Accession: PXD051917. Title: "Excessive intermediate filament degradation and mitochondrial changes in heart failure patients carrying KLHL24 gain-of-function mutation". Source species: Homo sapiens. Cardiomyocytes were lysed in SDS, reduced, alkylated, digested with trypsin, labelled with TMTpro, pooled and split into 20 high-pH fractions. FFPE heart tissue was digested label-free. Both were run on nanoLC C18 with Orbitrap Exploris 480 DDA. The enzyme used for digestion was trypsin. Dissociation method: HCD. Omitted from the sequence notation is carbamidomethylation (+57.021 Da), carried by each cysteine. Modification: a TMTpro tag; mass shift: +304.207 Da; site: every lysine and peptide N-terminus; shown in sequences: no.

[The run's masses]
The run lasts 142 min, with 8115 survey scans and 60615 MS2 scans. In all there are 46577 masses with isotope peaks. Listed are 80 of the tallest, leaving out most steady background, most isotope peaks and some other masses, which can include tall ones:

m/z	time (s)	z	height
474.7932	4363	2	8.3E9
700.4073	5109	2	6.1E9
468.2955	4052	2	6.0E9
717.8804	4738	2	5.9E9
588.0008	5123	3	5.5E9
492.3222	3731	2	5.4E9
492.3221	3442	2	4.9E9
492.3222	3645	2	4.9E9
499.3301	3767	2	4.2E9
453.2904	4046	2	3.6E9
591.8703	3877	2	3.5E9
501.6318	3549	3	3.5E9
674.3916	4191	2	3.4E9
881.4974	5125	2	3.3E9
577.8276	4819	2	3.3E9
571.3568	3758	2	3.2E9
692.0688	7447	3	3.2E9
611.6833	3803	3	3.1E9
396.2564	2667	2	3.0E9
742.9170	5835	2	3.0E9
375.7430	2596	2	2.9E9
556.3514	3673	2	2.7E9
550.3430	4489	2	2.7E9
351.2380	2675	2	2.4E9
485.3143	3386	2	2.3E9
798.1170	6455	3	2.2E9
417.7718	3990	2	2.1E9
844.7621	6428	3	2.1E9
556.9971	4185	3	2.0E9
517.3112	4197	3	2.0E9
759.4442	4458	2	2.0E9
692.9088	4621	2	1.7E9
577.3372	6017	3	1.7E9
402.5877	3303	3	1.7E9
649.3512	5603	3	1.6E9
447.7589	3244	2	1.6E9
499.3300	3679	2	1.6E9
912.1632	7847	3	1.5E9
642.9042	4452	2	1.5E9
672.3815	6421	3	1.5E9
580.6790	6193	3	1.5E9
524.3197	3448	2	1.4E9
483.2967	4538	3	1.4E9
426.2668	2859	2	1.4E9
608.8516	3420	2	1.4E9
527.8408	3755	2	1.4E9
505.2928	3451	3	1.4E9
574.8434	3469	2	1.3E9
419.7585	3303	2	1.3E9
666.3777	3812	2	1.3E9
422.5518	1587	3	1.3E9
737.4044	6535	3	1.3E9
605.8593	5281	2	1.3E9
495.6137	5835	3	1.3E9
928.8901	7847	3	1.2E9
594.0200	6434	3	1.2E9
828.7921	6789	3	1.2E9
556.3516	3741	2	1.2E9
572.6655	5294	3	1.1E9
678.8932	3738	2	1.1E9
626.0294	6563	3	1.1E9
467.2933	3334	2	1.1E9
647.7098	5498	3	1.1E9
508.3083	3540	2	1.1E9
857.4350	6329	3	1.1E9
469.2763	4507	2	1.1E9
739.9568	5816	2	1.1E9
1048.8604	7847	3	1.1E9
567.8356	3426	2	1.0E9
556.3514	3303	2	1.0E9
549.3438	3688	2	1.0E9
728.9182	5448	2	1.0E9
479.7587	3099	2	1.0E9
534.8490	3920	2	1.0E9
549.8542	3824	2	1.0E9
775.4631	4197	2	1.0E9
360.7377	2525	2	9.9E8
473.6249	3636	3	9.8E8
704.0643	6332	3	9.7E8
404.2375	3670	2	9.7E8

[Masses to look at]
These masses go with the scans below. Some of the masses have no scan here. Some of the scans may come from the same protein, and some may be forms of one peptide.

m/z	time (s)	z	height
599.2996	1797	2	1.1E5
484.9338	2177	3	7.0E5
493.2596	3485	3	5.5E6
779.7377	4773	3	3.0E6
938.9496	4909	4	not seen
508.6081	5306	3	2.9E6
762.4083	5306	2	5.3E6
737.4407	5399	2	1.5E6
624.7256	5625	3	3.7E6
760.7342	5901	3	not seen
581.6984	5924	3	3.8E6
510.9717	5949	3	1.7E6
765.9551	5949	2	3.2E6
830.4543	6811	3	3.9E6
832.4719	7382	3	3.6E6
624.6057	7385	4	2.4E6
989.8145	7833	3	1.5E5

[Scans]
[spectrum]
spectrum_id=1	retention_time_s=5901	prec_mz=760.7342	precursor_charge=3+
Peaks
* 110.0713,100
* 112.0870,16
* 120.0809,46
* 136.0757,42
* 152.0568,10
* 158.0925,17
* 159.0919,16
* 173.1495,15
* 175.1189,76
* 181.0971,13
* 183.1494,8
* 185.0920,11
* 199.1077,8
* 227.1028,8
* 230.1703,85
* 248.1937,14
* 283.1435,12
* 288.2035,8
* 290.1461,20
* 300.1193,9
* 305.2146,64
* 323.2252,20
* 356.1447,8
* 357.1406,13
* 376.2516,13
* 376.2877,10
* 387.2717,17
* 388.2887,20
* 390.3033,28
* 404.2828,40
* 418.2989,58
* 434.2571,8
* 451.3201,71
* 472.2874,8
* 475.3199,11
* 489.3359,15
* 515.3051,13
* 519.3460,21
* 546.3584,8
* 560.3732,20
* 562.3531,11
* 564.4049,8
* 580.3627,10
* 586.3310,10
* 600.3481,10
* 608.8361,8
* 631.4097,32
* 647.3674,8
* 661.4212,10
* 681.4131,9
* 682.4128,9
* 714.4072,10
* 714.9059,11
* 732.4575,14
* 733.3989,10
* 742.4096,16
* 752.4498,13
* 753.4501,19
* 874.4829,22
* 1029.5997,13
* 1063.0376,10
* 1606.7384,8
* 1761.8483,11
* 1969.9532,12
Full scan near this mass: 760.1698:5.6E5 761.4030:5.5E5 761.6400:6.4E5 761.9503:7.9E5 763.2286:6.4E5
Rank 1: LTPEEMMDSSTFKR
Match confidence: 0.90
Ions assigned: imm(R-NH3) (112.0870), imm(F) (120.0809), y1-NH3 (158.0925), y1 (175.1189), tag ion (305.2146), internal-PEE (356.1447), a1 (390.3033), b1 (418.2989), y6²⁺ (515.3051), b2 (519.3460), b5 (874.4829), y6 (1029.5997), y12 (1761.8483)

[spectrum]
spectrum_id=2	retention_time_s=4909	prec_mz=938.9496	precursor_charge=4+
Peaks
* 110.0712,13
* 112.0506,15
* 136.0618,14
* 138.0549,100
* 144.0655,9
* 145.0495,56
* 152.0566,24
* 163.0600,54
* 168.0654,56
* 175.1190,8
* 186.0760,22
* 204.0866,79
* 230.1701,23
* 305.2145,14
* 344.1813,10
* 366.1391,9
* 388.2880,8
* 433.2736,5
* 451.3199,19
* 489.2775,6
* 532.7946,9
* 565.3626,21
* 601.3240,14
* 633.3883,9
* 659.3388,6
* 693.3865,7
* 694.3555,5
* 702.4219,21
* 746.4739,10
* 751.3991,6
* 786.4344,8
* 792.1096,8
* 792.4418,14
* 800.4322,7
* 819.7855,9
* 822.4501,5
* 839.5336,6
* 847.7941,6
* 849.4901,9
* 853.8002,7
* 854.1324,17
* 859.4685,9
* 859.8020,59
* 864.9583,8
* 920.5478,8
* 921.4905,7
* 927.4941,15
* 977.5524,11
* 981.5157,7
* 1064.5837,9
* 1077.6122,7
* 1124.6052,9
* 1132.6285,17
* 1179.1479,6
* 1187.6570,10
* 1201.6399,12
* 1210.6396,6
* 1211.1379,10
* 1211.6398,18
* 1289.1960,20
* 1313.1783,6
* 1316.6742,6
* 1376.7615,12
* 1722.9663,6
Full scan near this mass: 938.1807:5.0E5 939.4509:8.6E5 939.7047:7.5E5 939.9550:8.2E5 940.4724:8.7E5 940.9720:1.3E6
Rank 1: N(HexNAc2Hex6)ISGVVLADHSGAFHNK
Match confidence: 0.90
Ions assigned: imm(H) (110.0712), HexNAc fragment oxonium (138.0549), HexNAc fragment oxonium (144.0655), HexNAc-2H2O oxonium (168.0654), HexNAc-H2O oxonium (186.0760), HexNAc oxonium (204.0866), tag ion (305.2145), HexHexNAc oxonium (366.1391), y1 (451.3199), y6²⁺ (489.2775), y7²⁺ (532.7946), y2 (565.3626), y8²⁺ (601.3240), y10²⁺ (694.3555), y3 (702.4219), Y0³⁺ (792.1096), Y0³⁺ iso1 (792.4418), y12²⁺ (800.4322), y4 (849.4901), Y1³⁺ (859.8020), Y2³⁺ (927.4941), y6 (977.5524), Y3³⁺ (981.5157), y7 (1064.5837), Y0²⁺ (1187.6570), y8 (1201.6399), Y1²⁺ (1289.1960), y9 (1316.6742)

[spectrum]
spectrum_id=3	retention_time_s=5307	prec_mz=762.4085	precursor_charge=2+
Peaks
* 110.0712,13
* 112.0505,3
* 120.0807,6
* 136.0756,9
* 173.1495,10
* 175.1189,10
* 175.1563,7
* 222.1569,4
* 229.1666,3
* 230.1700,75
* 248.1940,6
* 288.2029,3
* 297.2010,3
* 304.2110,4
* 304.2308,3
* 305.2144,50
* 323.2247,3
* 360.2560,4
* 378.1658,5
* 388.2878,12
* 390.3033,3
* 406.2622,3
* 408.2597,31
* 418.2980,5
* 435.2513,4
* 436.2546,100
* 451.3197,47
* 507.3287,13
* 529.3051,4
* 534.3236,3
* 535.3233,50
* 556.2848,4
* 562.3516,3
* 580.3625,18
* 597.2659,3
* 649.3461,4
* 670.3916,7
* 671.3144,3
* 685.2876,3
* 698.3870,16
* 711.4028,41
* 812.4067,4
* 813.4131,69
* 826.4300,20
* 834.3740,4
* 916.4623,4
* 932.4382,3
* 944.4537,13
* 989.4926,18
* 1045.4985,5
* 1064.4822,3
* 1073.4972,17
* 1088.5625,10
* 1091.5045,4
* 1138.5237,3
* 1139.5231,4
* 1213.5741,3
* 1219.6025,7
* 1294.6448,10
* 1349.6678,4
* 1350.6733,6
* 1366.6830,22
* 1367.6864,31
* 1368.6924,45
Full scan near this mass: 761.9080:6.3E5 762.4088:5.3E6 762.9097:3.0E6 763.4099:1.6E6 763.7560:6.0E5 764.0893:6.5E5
Rank 1: MVYDMEK
Match confidence: 0.99
Ions assigned: imm(Y) (136.0756), tag ion (305.2144), internal-VYD (378.1658), a1 (408.2597), b1 (436.2546), y1 (451.3197), a2 (507.3287), b2 (535.3233), y2-H2O (562.3516), y2 (580.3625), a3 (670.3916), b3 (698.3870), y3 (711.4028), b4 (813.4131), y4 (826.4300), a5 (916.4623), b5 (944.4537), y5 (989.4926), a6 (1045.4985), b6 (1073.4972), y6 (1088.5625)

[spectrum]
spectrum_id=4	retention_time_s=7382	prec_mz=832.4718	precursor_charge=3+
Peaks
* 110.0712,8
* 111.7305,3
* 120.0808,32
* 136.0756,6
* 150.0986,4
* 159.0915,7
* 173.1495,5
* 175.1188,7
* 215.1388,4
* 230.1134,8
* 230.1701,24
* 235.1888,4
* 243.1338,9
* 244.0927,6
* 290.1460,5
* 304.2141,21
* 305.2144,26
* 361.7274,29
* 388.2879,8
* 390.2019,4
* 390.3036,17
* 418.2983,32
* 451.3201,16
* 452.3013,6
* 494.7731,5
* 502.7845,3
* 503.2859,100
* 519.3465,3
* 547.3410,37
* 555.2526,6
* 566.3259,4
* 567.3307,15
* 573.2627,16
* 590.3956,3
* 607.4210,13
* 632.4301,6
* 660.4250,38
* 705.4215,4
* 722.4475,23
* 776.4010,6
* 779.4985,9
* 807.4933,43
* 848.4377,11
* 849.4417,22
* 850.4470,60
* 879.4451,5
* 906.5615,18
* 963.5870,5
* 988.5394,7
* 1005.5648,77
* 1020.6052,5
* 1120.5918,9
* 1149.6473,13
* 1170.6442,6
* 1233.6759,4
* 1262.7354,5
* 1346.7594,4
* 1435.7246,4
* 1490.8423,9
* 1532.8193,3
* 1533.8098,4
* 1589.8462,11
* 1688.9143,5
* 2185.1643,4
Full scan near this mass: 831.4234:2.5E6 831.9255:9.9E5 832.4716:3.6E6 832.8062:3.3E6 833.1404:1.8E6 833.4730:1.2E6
Rank 1: IELFVGGELIDPADDRK
Match confidence: 0.99
Ions assigned: imm(F) (120.0808), internal-EL-CO (215.1388), internal-EL (243.1338), internal-GGE (244.0927), y2²⁺ (304.2141), tag ion (305.2144), y3²⁺ (361.7274), internal-ELF (390.2019), a1 (390.3036), b1 (418.2983), y1 (451.3201), y6-NH3²⁺ (494.7731), y6²⁺ (503.2859), a2 (519.3465), b2 (547.3410), internal-PADDR (555.2526), y2-NH3 (590.3956), y2 (607.4210), a3 (632.4301), b3 (660.4250), y3-NH3 (705.4215), y3 (722.4475), a4 (779.4985), b4 (807.4933), b5 (906.5615), b6 (963.5870), y6-NH3 (988.5394), y6 (1005.5648), b7 (1020.6052), y7 (1120.5918), b8 (1149.6473), y8 (1233.6759), b9 (1262.7354), y9 (1346.7594), b11 (1490.8423), y11 (1532.8193), y11 iso1 (1533.8098), y12 (1589.8462), y13 (1688.9143)

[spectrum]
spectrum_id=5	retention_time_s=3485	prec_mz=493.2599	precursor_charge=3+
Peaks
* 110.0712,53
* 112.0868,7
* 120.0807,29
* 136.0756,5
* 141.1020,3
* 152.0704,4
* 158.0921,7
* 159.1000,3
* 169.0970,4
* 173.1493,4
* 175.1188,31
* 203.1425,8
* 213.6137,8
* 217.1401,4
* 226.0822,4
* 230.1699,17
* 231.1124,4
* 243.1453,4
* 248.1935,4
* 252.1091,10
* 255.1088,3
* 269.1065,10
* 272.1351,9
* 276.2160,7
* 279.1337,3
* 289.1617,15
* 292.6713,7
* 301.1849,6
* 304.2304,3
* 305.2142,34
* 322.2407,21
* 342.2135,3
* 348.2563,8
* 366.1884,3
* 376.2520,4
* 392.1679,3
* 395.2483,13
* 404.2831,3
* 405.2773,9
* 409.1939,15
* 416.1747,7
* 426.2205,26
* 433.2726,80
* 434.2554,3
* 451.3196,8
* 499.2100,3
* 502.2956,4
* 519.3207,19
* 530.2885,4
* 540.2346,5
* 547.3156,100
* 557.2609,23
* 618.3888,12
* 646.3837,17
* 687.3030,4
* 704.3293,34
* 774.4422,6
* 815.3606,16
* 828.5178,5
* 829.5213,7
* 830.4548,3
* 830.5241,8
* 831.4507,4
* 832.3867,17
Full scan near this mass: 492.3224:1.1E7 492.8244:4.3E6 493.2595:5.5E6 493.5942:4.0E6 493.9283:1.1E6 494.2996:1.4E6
Rank 1: QNVQFMHNR
Match confidence: 0.99
Ions assigned: imm(H) (110.0712), imm(R-NH3) (112.0868), imm(F) (120.0807), y1-NH3 (158.0921), y1 (175.1188), y3²⁺ (213.6137), internal-HN (252.1091), internal-MH (269.1065), y2-NH3 (272.1351), y4²⁺ (279.1337), y2 (289.1617), tag ion (305.2142), a1 (405.2773), y3-NH3 (409.1939), internal-FMH (416.1747), y3 (426.2205), b1 (433.2726), a2 (519.3207), b2-NH3 (530.2885), y4-NH3 (540.2346), b2 (547.3156), y4 (557.2609), a3 (618.3888), b3 (646.3837), y5-NH3 (687.3030), y5 (704.3293), b4 (774.4422), y6-NH3 (815.3606), y6 (832.3867)

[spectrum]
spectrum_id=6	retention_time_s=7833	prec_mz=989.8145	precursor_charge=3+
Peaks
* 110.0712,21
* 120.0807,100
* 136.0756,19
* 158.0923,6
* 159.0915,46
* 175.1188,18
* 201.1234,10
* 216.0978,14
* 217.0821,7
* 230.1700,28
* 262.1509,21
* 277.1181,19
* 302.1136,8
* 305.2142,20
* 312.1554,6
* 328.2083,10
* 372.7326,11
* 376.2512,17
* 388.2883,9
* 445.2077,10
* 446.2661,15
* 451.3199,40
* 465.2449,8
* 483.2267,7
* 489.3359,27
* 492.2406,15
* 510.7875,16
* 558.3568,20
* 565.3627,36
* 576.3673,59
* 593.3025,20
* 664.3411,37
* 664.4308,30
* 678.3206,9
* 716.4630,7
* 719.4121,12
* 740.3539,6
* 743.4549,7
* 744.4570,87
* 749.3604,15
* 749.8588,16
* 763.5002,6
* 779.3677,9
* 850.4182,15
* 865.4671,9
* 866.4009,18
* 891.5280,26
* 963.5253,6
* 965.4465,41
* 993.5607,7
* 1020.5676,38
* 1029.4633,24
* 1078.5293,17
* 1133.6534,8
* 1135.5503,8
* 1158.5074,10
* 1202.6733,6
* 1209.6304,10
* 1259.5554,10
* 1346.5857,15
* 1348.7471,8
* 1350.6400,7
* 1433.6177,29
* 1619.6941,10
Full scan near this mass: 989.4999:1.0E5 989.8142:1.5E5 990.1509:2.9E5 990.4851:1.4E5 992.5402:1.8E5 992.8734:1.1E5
Rank 1: ALSPAFELSQWSSTEYSTWTESR
Match confidence: 0.99
Ions assigned: imm(F) (120.0807), imm(Y) (136.0756), y1-NH3 (158.0923), imm(W) (159.0915), y1 (175.1188), internal-LS (201.1234), internal-SQ (216.0978), internal-ES (217.0821), y2 (262.1509), internal-FE (277.1181), tag ion (305.2142), b1 (376.2512), internal-PAFE (445.2077), b2 (489.3359), y4 (492.2406), b3-H2O (558.3568), b3 (576.3673), y5 (678.3206), a5 (716.4630), b5 (744.4570), y6 (779.3677), y7 (866.4009), b6 (891.5280), b7 (1020.5676), y8 (1029.4633), b8 (1133.6534), y9 (1158.5074), b9-H2O (1202.6733), y10 (1259.5554), y11 (1346.5857), b10 (1348.7471), y12 (1433.6177), y13 (1619.6941)

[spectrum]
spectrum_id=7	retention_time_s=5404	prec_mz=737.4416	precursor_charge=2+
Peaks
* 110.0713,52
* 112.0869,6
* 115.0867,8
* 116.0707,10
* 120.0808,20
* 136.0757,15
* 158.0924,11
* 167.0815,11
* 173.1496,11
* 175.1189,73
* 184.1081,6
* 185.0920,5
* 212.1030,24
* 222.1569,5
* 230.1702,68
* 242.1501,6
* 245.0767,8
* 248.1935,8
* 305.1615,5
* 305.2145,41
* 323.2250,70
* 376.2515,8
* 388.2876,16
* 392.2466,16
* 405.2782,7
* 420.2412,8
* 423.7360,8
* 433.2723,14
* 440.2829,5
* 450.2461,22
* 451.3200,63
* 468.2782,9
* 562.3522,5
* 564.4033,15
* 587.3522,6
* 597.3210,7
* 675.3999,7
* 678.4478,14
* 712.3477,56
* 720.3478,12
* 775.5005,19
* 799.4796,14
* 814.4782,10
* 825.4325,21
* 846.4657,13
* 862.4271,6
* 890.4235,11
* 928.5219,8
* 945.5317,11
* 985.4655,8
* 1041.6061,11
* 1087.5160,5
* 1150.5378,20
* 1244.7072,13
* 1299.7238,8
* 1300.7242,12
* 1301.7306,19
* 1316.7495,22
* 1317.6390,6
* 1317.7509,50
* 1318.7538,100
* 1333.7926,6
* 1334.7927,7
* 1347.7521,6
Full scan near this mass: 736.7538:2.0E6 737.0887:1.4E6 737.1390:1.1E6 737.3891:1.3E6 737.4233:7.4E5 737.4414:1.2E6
Rank 1: QLENGVLQIR
Match confidence: 0.90
Ions assigned: imm(R-NH3) (112.0869), y1-NH3 (158.0924), y1 (175.1189), tag ion (305.2145), a1 (405.2782), b1 (433.2723), b3 (675.3999), y7 (799.4796), b5 (846.4657), y8 (928.5219), b6 (945.5317), y9 (1041.6061)

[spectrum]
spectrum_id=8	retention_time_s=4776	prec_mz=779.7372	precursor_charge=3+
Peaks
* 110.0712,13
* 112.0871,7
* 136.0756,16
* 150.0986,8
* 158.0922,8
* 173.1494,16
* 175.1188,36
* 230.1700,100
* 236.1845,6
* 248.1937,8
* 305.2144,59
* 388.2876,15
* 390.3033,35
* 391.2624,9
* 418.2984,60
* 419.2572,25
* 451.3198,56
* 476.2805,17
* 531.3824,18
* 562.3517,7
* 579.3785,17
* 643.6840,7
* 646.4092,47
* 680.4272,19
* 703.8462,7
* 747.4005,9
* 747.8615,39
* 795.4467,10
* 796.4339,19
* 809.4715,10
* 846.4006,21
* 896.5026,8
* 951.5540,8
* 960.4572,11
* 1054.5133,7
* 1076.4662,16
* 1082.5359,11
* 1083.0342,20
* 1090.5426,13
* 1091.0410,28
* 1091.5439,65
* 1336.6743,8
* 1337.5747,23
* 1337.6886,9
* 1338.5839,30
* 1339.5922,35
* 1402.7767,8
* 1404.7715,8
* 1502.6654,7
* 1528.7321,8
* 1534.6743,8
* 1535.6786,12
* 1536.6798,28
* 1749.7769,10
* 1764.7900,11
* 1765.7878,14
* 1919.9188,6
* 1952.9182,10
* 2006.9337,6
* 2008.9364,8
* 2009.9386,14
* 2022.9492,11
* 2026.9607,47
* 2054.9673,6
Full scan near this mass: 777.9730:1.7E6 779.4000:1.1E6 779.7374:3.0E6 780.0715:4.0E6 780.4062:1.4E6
Rank 1: ILDYSCSQDRDTQK
Match confidence: 0.99
Ions assigned: imm(R-NH3) (112.0871), imm(Y) (136.0756), tag ion (305.2144), a1 (390.3033), b1 (418.2984), y1 (451.3198), y5²⁺ (476.2805), b2 (531.3824), y2-NH3 (562.3517), y2 (579.3785), b3 (646.4092), y3 (680.4272), y4 (795.4467), b4 (809.4715), y11²⁺ (846.4006), b5 (896.5026), y5 (951.5540), y13²⁺ (960.4572), y10 (1528.7321), y13 (1919.9188)

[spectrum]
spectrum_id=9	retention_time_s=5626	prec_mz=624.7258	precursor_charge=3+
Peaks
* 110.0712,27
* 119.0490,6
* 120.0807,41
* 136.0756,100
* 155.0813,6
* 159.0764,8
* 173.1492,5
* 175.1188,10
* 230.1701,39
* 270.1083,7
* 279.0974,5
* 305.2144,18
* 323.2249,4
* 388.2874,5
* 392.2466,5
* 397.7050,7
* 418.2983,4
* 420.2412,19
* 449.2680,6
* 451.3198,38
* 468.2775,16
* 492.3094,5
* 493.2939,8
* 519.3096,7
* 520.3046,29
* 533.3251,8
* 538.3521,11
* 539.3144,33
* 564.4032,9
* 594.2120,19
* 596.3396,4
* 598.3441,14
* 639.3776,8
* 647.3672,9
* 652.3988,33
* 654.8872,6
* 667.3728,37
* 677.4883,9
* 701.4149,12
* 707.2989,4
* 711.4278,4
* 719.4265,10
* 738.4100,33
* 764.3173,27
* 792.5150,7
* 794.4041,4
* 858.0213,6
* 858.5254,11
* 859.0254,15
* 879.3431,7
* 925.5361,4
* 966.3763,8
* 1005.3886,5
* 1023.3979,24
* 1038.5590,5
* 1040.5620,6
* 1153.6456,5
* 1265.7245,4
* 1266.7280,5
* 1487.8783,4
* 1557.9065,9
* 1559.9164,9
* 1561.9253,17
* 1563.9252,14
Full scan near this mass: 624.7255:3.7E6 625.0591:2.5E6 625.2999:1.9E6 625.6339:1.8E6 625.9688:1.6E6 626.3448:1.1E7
Rank 1: DLKDDLIK
Match confidence: 0.90
Ions assigned: tag ion (305.2144), a1 (392.2466), b1 (420.2412), y1 (451.3198), b2 (533.3251), y2 (564.4032), b5²⁺ (598.3441), b6²⁺ (654.8872), y3 (677.4883), b7²⁺ (711.4278), y4 (792.5150)

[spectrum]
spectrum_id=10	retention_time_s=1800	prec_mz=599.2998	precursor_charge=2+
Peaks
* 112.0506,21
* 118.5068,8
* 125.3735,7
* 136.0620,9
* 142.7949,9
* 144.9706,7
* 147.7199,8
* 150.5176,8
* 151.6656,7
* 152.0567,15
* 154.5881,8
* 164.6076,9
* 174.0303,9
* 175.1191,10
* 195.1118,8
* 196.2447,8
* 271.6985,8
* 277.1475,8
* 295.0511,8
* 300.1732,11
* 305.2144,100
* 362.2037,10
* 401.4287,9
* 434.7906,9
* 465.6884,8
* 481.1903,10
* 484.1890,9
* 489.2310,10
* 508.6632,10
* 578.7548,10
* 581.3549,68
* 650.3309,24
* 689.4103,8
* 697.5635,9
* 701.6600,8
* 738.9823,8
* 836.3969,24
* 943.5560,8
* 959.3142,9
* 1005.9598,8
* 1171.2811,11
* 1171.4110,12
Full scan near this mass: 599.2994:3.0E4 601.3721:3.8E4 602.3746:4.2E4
Rank 1: not identified

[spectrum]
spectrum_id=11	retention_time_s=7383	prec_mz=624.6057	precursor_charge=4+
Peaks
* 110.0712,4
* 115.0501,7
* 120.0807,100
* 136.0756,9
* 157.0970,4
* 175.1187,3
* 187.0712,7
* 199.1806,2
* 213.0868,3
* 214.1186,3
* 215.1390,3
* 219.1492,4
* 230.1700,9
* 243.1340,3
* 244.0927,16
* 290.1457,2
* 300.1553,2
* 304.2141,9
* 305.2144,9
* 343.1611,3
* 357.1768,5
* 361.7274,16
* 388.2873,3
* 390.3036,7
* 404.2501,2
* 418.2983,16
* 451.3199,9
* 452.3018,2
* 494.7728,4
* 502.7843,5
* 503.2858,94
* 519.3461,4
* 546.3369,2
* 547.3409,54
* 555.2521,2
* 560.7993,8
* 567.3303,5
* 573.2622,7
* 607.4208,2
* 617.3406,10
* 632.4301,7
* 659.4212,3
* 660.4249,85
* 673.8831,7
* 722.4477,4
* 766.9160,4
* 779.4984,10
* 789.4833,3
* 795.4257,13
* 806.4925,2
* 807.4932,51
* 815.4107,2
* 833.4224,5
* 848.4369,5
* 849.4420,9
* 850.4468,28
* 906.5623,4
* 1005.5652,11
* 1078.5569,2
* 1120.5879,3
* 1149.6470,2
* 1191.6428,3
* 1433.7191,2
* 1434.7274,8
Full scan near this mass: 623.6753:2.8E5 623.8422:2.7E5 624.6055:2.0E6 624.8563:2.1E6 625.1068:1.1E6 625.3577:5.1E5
The same neutral mass as scan 4, at another charge and at about the same time. Recurring here: that scan's y1, y2, y2²⁺, y3, y3²⁺, y6, y6²⁺ and y7.
Rank 1: IELFVGGELIDPADDRK
Match confidence: 0.99
Ions assigned: internal-GG (115.0501), imm(F) (120.0807), internal-VG (157.0970), internal-GE (187.0712), internal-DP (213.0868), internal-VGG (214.1186), internal-EL-CO (215.1390), internal-EL (243.1340), internal-GGE (244.0927), internal-GEL (300.1553), y2²⁺ (304.2141), tag ion (305.2144), internal-VGGE (343.1611), internal-GGEL (357.1768), y3²⁺ (361.7274), a1 (390.3036), b1 (418.2983), y1 (451.3199), y6-NH3²⁺ (494.7728), y6²⁺ (503.2858), a2 (519.3461), b2 (547.3409), internal-PADDR (555.2521), y7²⁺ (560.7993), y2 (607.4208), y8²⁺ (617.3406), a3 (632.4301), b3 (660.4249), y9²⁺ (673.8831), y3 (722.4477), y11²⁺ (766.9160), a4 (779.4984), b4-H2O (789.4833), y12²⁺ (795.4257), b4 (807.4932), b5 (906.5623), y6 (1005.5652), y7 (1120.5879), b8 (1149.6470)

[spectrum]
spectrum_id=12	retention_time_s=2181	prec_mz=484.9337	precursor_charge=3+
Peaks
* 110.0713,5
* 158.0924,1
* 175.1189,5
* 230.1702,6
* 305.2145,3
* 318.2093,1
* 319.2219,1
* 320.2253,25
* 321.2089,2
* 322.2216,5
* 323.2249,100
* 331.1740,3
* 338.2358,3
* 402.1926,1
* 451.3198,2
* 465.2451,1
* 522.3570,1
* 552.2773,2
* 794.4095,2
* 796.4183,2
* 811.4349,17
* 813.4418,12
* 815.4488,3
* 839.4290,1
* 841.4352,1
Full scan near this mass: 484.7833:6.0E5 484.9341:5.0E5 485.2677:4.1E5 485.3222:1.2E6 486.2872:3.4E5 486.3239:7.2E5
Rank 1: CSHNQAK
Match confidence: 0.90
Ions assigned: imm(H) (110.0713), tag ion (305.2145), b4²⁺ (402.1926), y1 (451.3198), b1 (465.2451), y2 (522.3570), b2 (552.2773)

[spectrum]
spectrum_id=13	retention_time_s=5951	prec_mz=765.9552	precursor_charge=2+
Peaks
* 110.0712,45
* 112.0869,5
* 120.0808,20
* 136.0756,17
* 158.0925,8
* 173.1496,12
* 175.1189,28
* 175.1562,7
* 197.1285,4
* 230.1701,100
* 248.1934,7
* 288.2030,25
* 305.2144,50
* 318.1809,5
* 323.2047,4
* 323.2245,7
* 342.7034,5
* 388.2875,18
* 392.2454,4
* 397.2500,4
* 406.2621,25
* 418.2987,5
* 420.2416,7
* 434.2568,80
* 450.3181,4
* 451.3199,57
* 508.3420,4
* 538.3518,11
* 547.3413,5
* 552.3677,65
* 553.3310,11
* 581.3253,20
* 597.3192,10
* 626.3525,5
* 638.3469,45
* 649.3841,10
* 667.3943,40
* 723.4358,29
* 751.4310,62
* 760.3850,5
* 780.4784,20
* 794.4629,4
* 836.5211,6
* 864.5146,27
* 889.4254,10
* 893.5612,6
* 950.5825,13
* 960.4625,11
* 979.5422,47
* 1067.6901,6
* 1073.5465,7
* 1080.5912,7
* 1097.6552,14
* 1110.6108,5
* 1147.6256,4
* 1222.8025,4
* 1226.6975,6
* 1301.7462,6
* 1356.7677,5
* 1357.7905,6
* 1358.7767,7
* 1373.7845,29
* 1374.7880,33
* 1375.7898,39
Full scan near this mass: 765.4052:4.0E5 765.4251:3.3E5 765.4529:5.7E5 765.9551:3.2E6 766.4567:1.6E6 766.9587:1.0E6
Rank 1: EFGLIDTK
Match confidence: 0.99
Ions assigned: imm(F) (120.0808), tag ion (305.2144), internal-FGL (318.1809), a1 (406.2621), b1 (434.2568), y1 (451.3199), y2 (552.3677), a2 (553.3310), b2 (581.3253), b3 (638.3469), y3-H2O (649.3841), y3 (667.3943), a4 (723.4358), b4 (751.4310), y4 (780.4784), a5 (836.5211), b5 (864.5146), y5 (893.5612), y6 (950.5825), b6 (979.5422), b7 (1080.5912), y7 (1097.6552)

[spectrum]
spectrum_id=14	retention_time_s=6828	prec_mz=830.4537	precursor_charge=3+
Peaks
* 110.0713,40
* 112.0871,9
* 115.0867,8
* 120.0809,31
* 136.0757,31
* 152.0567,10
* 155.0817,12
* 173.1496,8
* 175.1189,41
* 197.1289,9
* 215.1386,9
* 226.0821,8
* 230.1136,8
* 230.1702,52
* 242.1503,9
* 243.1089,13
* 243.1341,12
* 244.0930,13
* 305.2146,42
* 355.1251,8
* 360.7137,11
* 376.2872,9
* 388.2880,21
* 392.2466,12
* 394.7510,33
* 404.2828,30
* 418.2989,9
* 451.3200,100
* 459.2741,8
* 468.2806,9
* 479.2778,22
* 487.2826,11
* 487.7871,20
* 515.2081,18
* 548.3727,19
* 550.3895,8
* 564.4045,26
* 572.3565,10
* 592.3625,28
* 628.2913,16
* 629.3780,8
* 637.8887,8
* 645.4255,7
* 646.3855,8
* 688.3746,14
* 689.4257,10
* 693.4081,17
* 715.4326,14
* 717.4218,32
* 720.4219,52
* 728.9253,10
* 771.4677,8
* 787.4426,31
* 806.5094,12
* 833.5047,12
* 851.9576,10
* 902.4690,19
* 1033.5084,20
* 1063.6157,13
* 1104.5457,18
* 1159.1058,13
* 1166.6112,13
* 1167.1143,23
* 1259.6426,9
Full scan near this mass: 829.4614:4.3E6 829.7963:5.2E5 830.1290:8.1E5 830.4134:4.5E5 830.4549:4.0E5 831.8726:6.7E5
Rank 1: IRVDILENQAMDVSNQLAR
Match confidence: 0.99
Ions assigned: imm(R-NH3) (112.0871), y1 (175.1189), tag ion (305.2146), b4²⁺ (394.7510), b1 (418.2989), b7²⁺ (572.3565), b8²⁺ (629.3780), y6 (688.3746), b9²⁺ (693.4081), b10²⁺ (728.9253), b4-NH3 (771.4677), y7 (787.4426), b12²⁺ (851.9576), y8 (902.4690), y9 (1033.5084), y10 (1104.5457)

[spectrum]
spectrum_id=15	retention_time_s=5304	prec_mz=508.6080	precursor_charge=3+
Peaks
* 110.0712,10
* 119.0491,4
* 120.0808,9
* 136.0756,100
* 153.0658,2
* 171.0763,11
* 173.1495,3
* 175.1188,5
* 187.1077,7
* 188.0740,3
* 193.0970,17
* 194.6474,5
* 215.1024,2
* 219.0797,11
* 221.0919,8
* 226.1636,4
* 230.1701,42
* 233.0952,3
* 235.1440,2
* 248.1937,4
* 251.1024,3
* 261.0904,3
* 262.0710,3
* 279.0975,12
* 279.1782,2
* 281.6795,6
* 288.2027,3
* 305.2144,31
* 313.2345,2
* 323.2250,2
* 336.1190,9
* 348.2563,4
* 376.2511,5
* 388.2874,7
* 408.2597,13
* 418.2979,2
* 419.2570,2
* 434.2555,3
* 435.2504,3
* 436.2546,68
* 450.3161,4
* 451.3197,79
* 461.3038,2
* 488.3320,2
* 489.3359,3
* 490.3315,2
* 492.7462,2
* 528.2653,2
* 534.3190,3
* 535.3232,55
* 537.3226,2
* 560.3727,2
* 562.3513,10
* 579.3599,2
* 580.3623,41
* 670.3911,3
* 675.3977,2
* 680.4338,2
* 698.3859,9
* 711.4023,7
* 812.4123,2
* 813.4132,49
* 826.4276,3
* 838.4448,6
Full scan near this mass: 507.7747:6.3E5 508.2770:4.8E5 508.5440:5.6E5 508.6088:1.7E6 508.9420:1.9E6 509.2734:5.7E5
The same neutral mass as scan 3, at another charge and at about the same time. Shared peaks include scan 3's b1, b2, b3, b4, y1, y2, y3 and y4.
Rank 1: MVYDMEK
Match confidence: 0.99
Ions assigned: imm(Y) (136.0756), y1²⁺ (226.1636), internal-ME-CO (233.0952), internal-YD-CO (251.1024), internal-ME (261.0904), internal-YD (279.0975), y2-H2O²⁺ (281.6795), tag ion (305.2144), a1 (408.2597), b1 (436.2546), y1 (451.3197), b2 (535.3232), y2-H2O (562.3513), y2 (580.3623), a3 (670.3911), b3 (698.3859), y3 (711.4023), b4 (813.4132), y4 (826.4276)

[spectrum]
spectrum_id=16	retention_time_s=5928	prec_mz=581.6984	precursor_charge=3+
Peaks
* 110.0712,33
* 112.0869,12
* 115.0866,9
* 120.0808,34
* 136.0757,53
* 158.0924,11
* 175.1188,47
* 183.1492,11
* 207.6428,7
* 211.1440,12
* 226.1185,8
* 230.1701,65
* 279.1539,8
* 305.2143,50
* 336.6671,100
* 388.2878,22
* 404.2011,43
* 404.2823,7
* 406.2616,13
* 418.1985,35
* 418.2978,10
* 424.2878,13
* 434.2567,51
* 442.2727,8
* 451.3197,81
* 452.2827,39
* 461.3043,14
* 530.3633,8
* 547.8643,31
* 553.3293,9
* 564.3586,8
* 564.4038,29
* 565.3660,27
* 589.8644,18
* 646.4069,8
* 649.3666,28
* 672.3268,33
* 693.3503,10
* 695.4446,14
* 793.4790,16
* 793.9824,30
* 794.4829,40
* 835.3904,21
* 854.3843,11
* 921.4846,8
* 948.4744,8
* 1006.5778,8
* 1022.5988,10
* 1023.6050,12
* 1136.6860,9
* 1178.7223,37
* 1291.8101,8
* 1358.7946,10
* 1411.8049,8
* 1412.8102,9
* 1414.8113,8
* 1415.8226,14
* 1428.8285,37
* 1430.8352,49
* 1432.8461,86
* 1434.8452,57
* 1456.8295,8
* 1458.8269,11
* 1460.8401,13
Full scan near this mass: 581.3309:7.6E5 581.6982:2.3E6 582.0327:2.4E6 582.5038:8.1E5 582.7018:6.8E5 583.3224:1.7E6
Rank 1: FLPKPLYTR
Match confidence: 0.95
Ions assigned: imm(R-NH3) (112.0869), imm(F) (120.0808), imm(Y) (136.0757), y1-NH3 (158.0924), y1 (175.1188), tag ion (305.2143), a1 (424.2878), b1 (452.2827), b4²⁺ (547.8643), b2 (565.3660), y7²⁺ (589.8644), y8²⁺ (646.4069), y5 (649.3666), y7 (1178.7223), y8 (1291.8101)

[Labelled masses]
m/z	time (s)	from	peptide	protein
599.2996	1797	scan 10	no label	-
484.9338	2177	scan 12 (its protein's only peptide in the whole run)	CSHNQAK	PPP1R3C (rests on one peptide)
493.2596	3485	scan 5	QNVQFMHNR	USP9X
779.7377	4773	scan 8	ILDYSCSQDRDTQK	USP9X
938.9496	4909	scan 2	N(HexNAc2Hex6)ISGVVLADHSGAFHNK	NCSTN
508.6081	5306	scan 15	MVYDMEK	NCSTN
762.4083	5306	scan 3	MVYDMEK	NCSTN
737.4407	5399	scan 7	QLENGVLQIR	ROBO1
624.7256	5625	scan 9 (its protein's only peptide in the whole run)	DLKDDLIK	CACUL1 (rests on one peptide)
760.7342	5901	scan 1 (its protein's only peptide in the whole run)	LTPEEMMDSSTFKR	NIPBL (rests on one peptide)
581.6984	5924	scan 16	FLPKPLYTR	GSTM4
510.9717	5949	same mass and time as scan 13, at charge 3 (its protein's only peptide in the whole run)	EFGLIDTK	MOB3A (rests on one peptide)
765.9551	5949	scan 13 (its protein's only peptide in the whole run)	EFGLIDTK	MOB3A (rests on one peptide)
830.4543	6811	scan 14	IRVDILENQAMDVSNQLAR	GSTM4
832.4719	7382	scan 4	IELFVGGELIDPADDRK	USP9X
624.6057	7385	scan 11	IELFVGGELIDPADDRK	USP9X
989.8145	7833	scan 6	ALSPAFELSQWSSTEYSTWTESR	NCSTN

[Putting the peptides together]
- Scans 2, 3, 6 and 15: 3 peptides of Nicastrin (NCSTN, Q92542). These scans cover residues 343-349, 435-451 and 630-652 of its 709 residues.
- Scans 4, 5, 8 and 11: 3 peptides of Ubiquitin carboxyl-terminal hydrolase 9X (USP9X, Q93008). These scans cover residues 535-548, 932-948 and 1994-2002 of its 2554 residues.
- Scans 14 and 16: 2 peptides of Glutathione S-transferase Mu 4 (GSTM4, Q03013). These scans cover residues 95-113 and 203-211 of its 218 residues.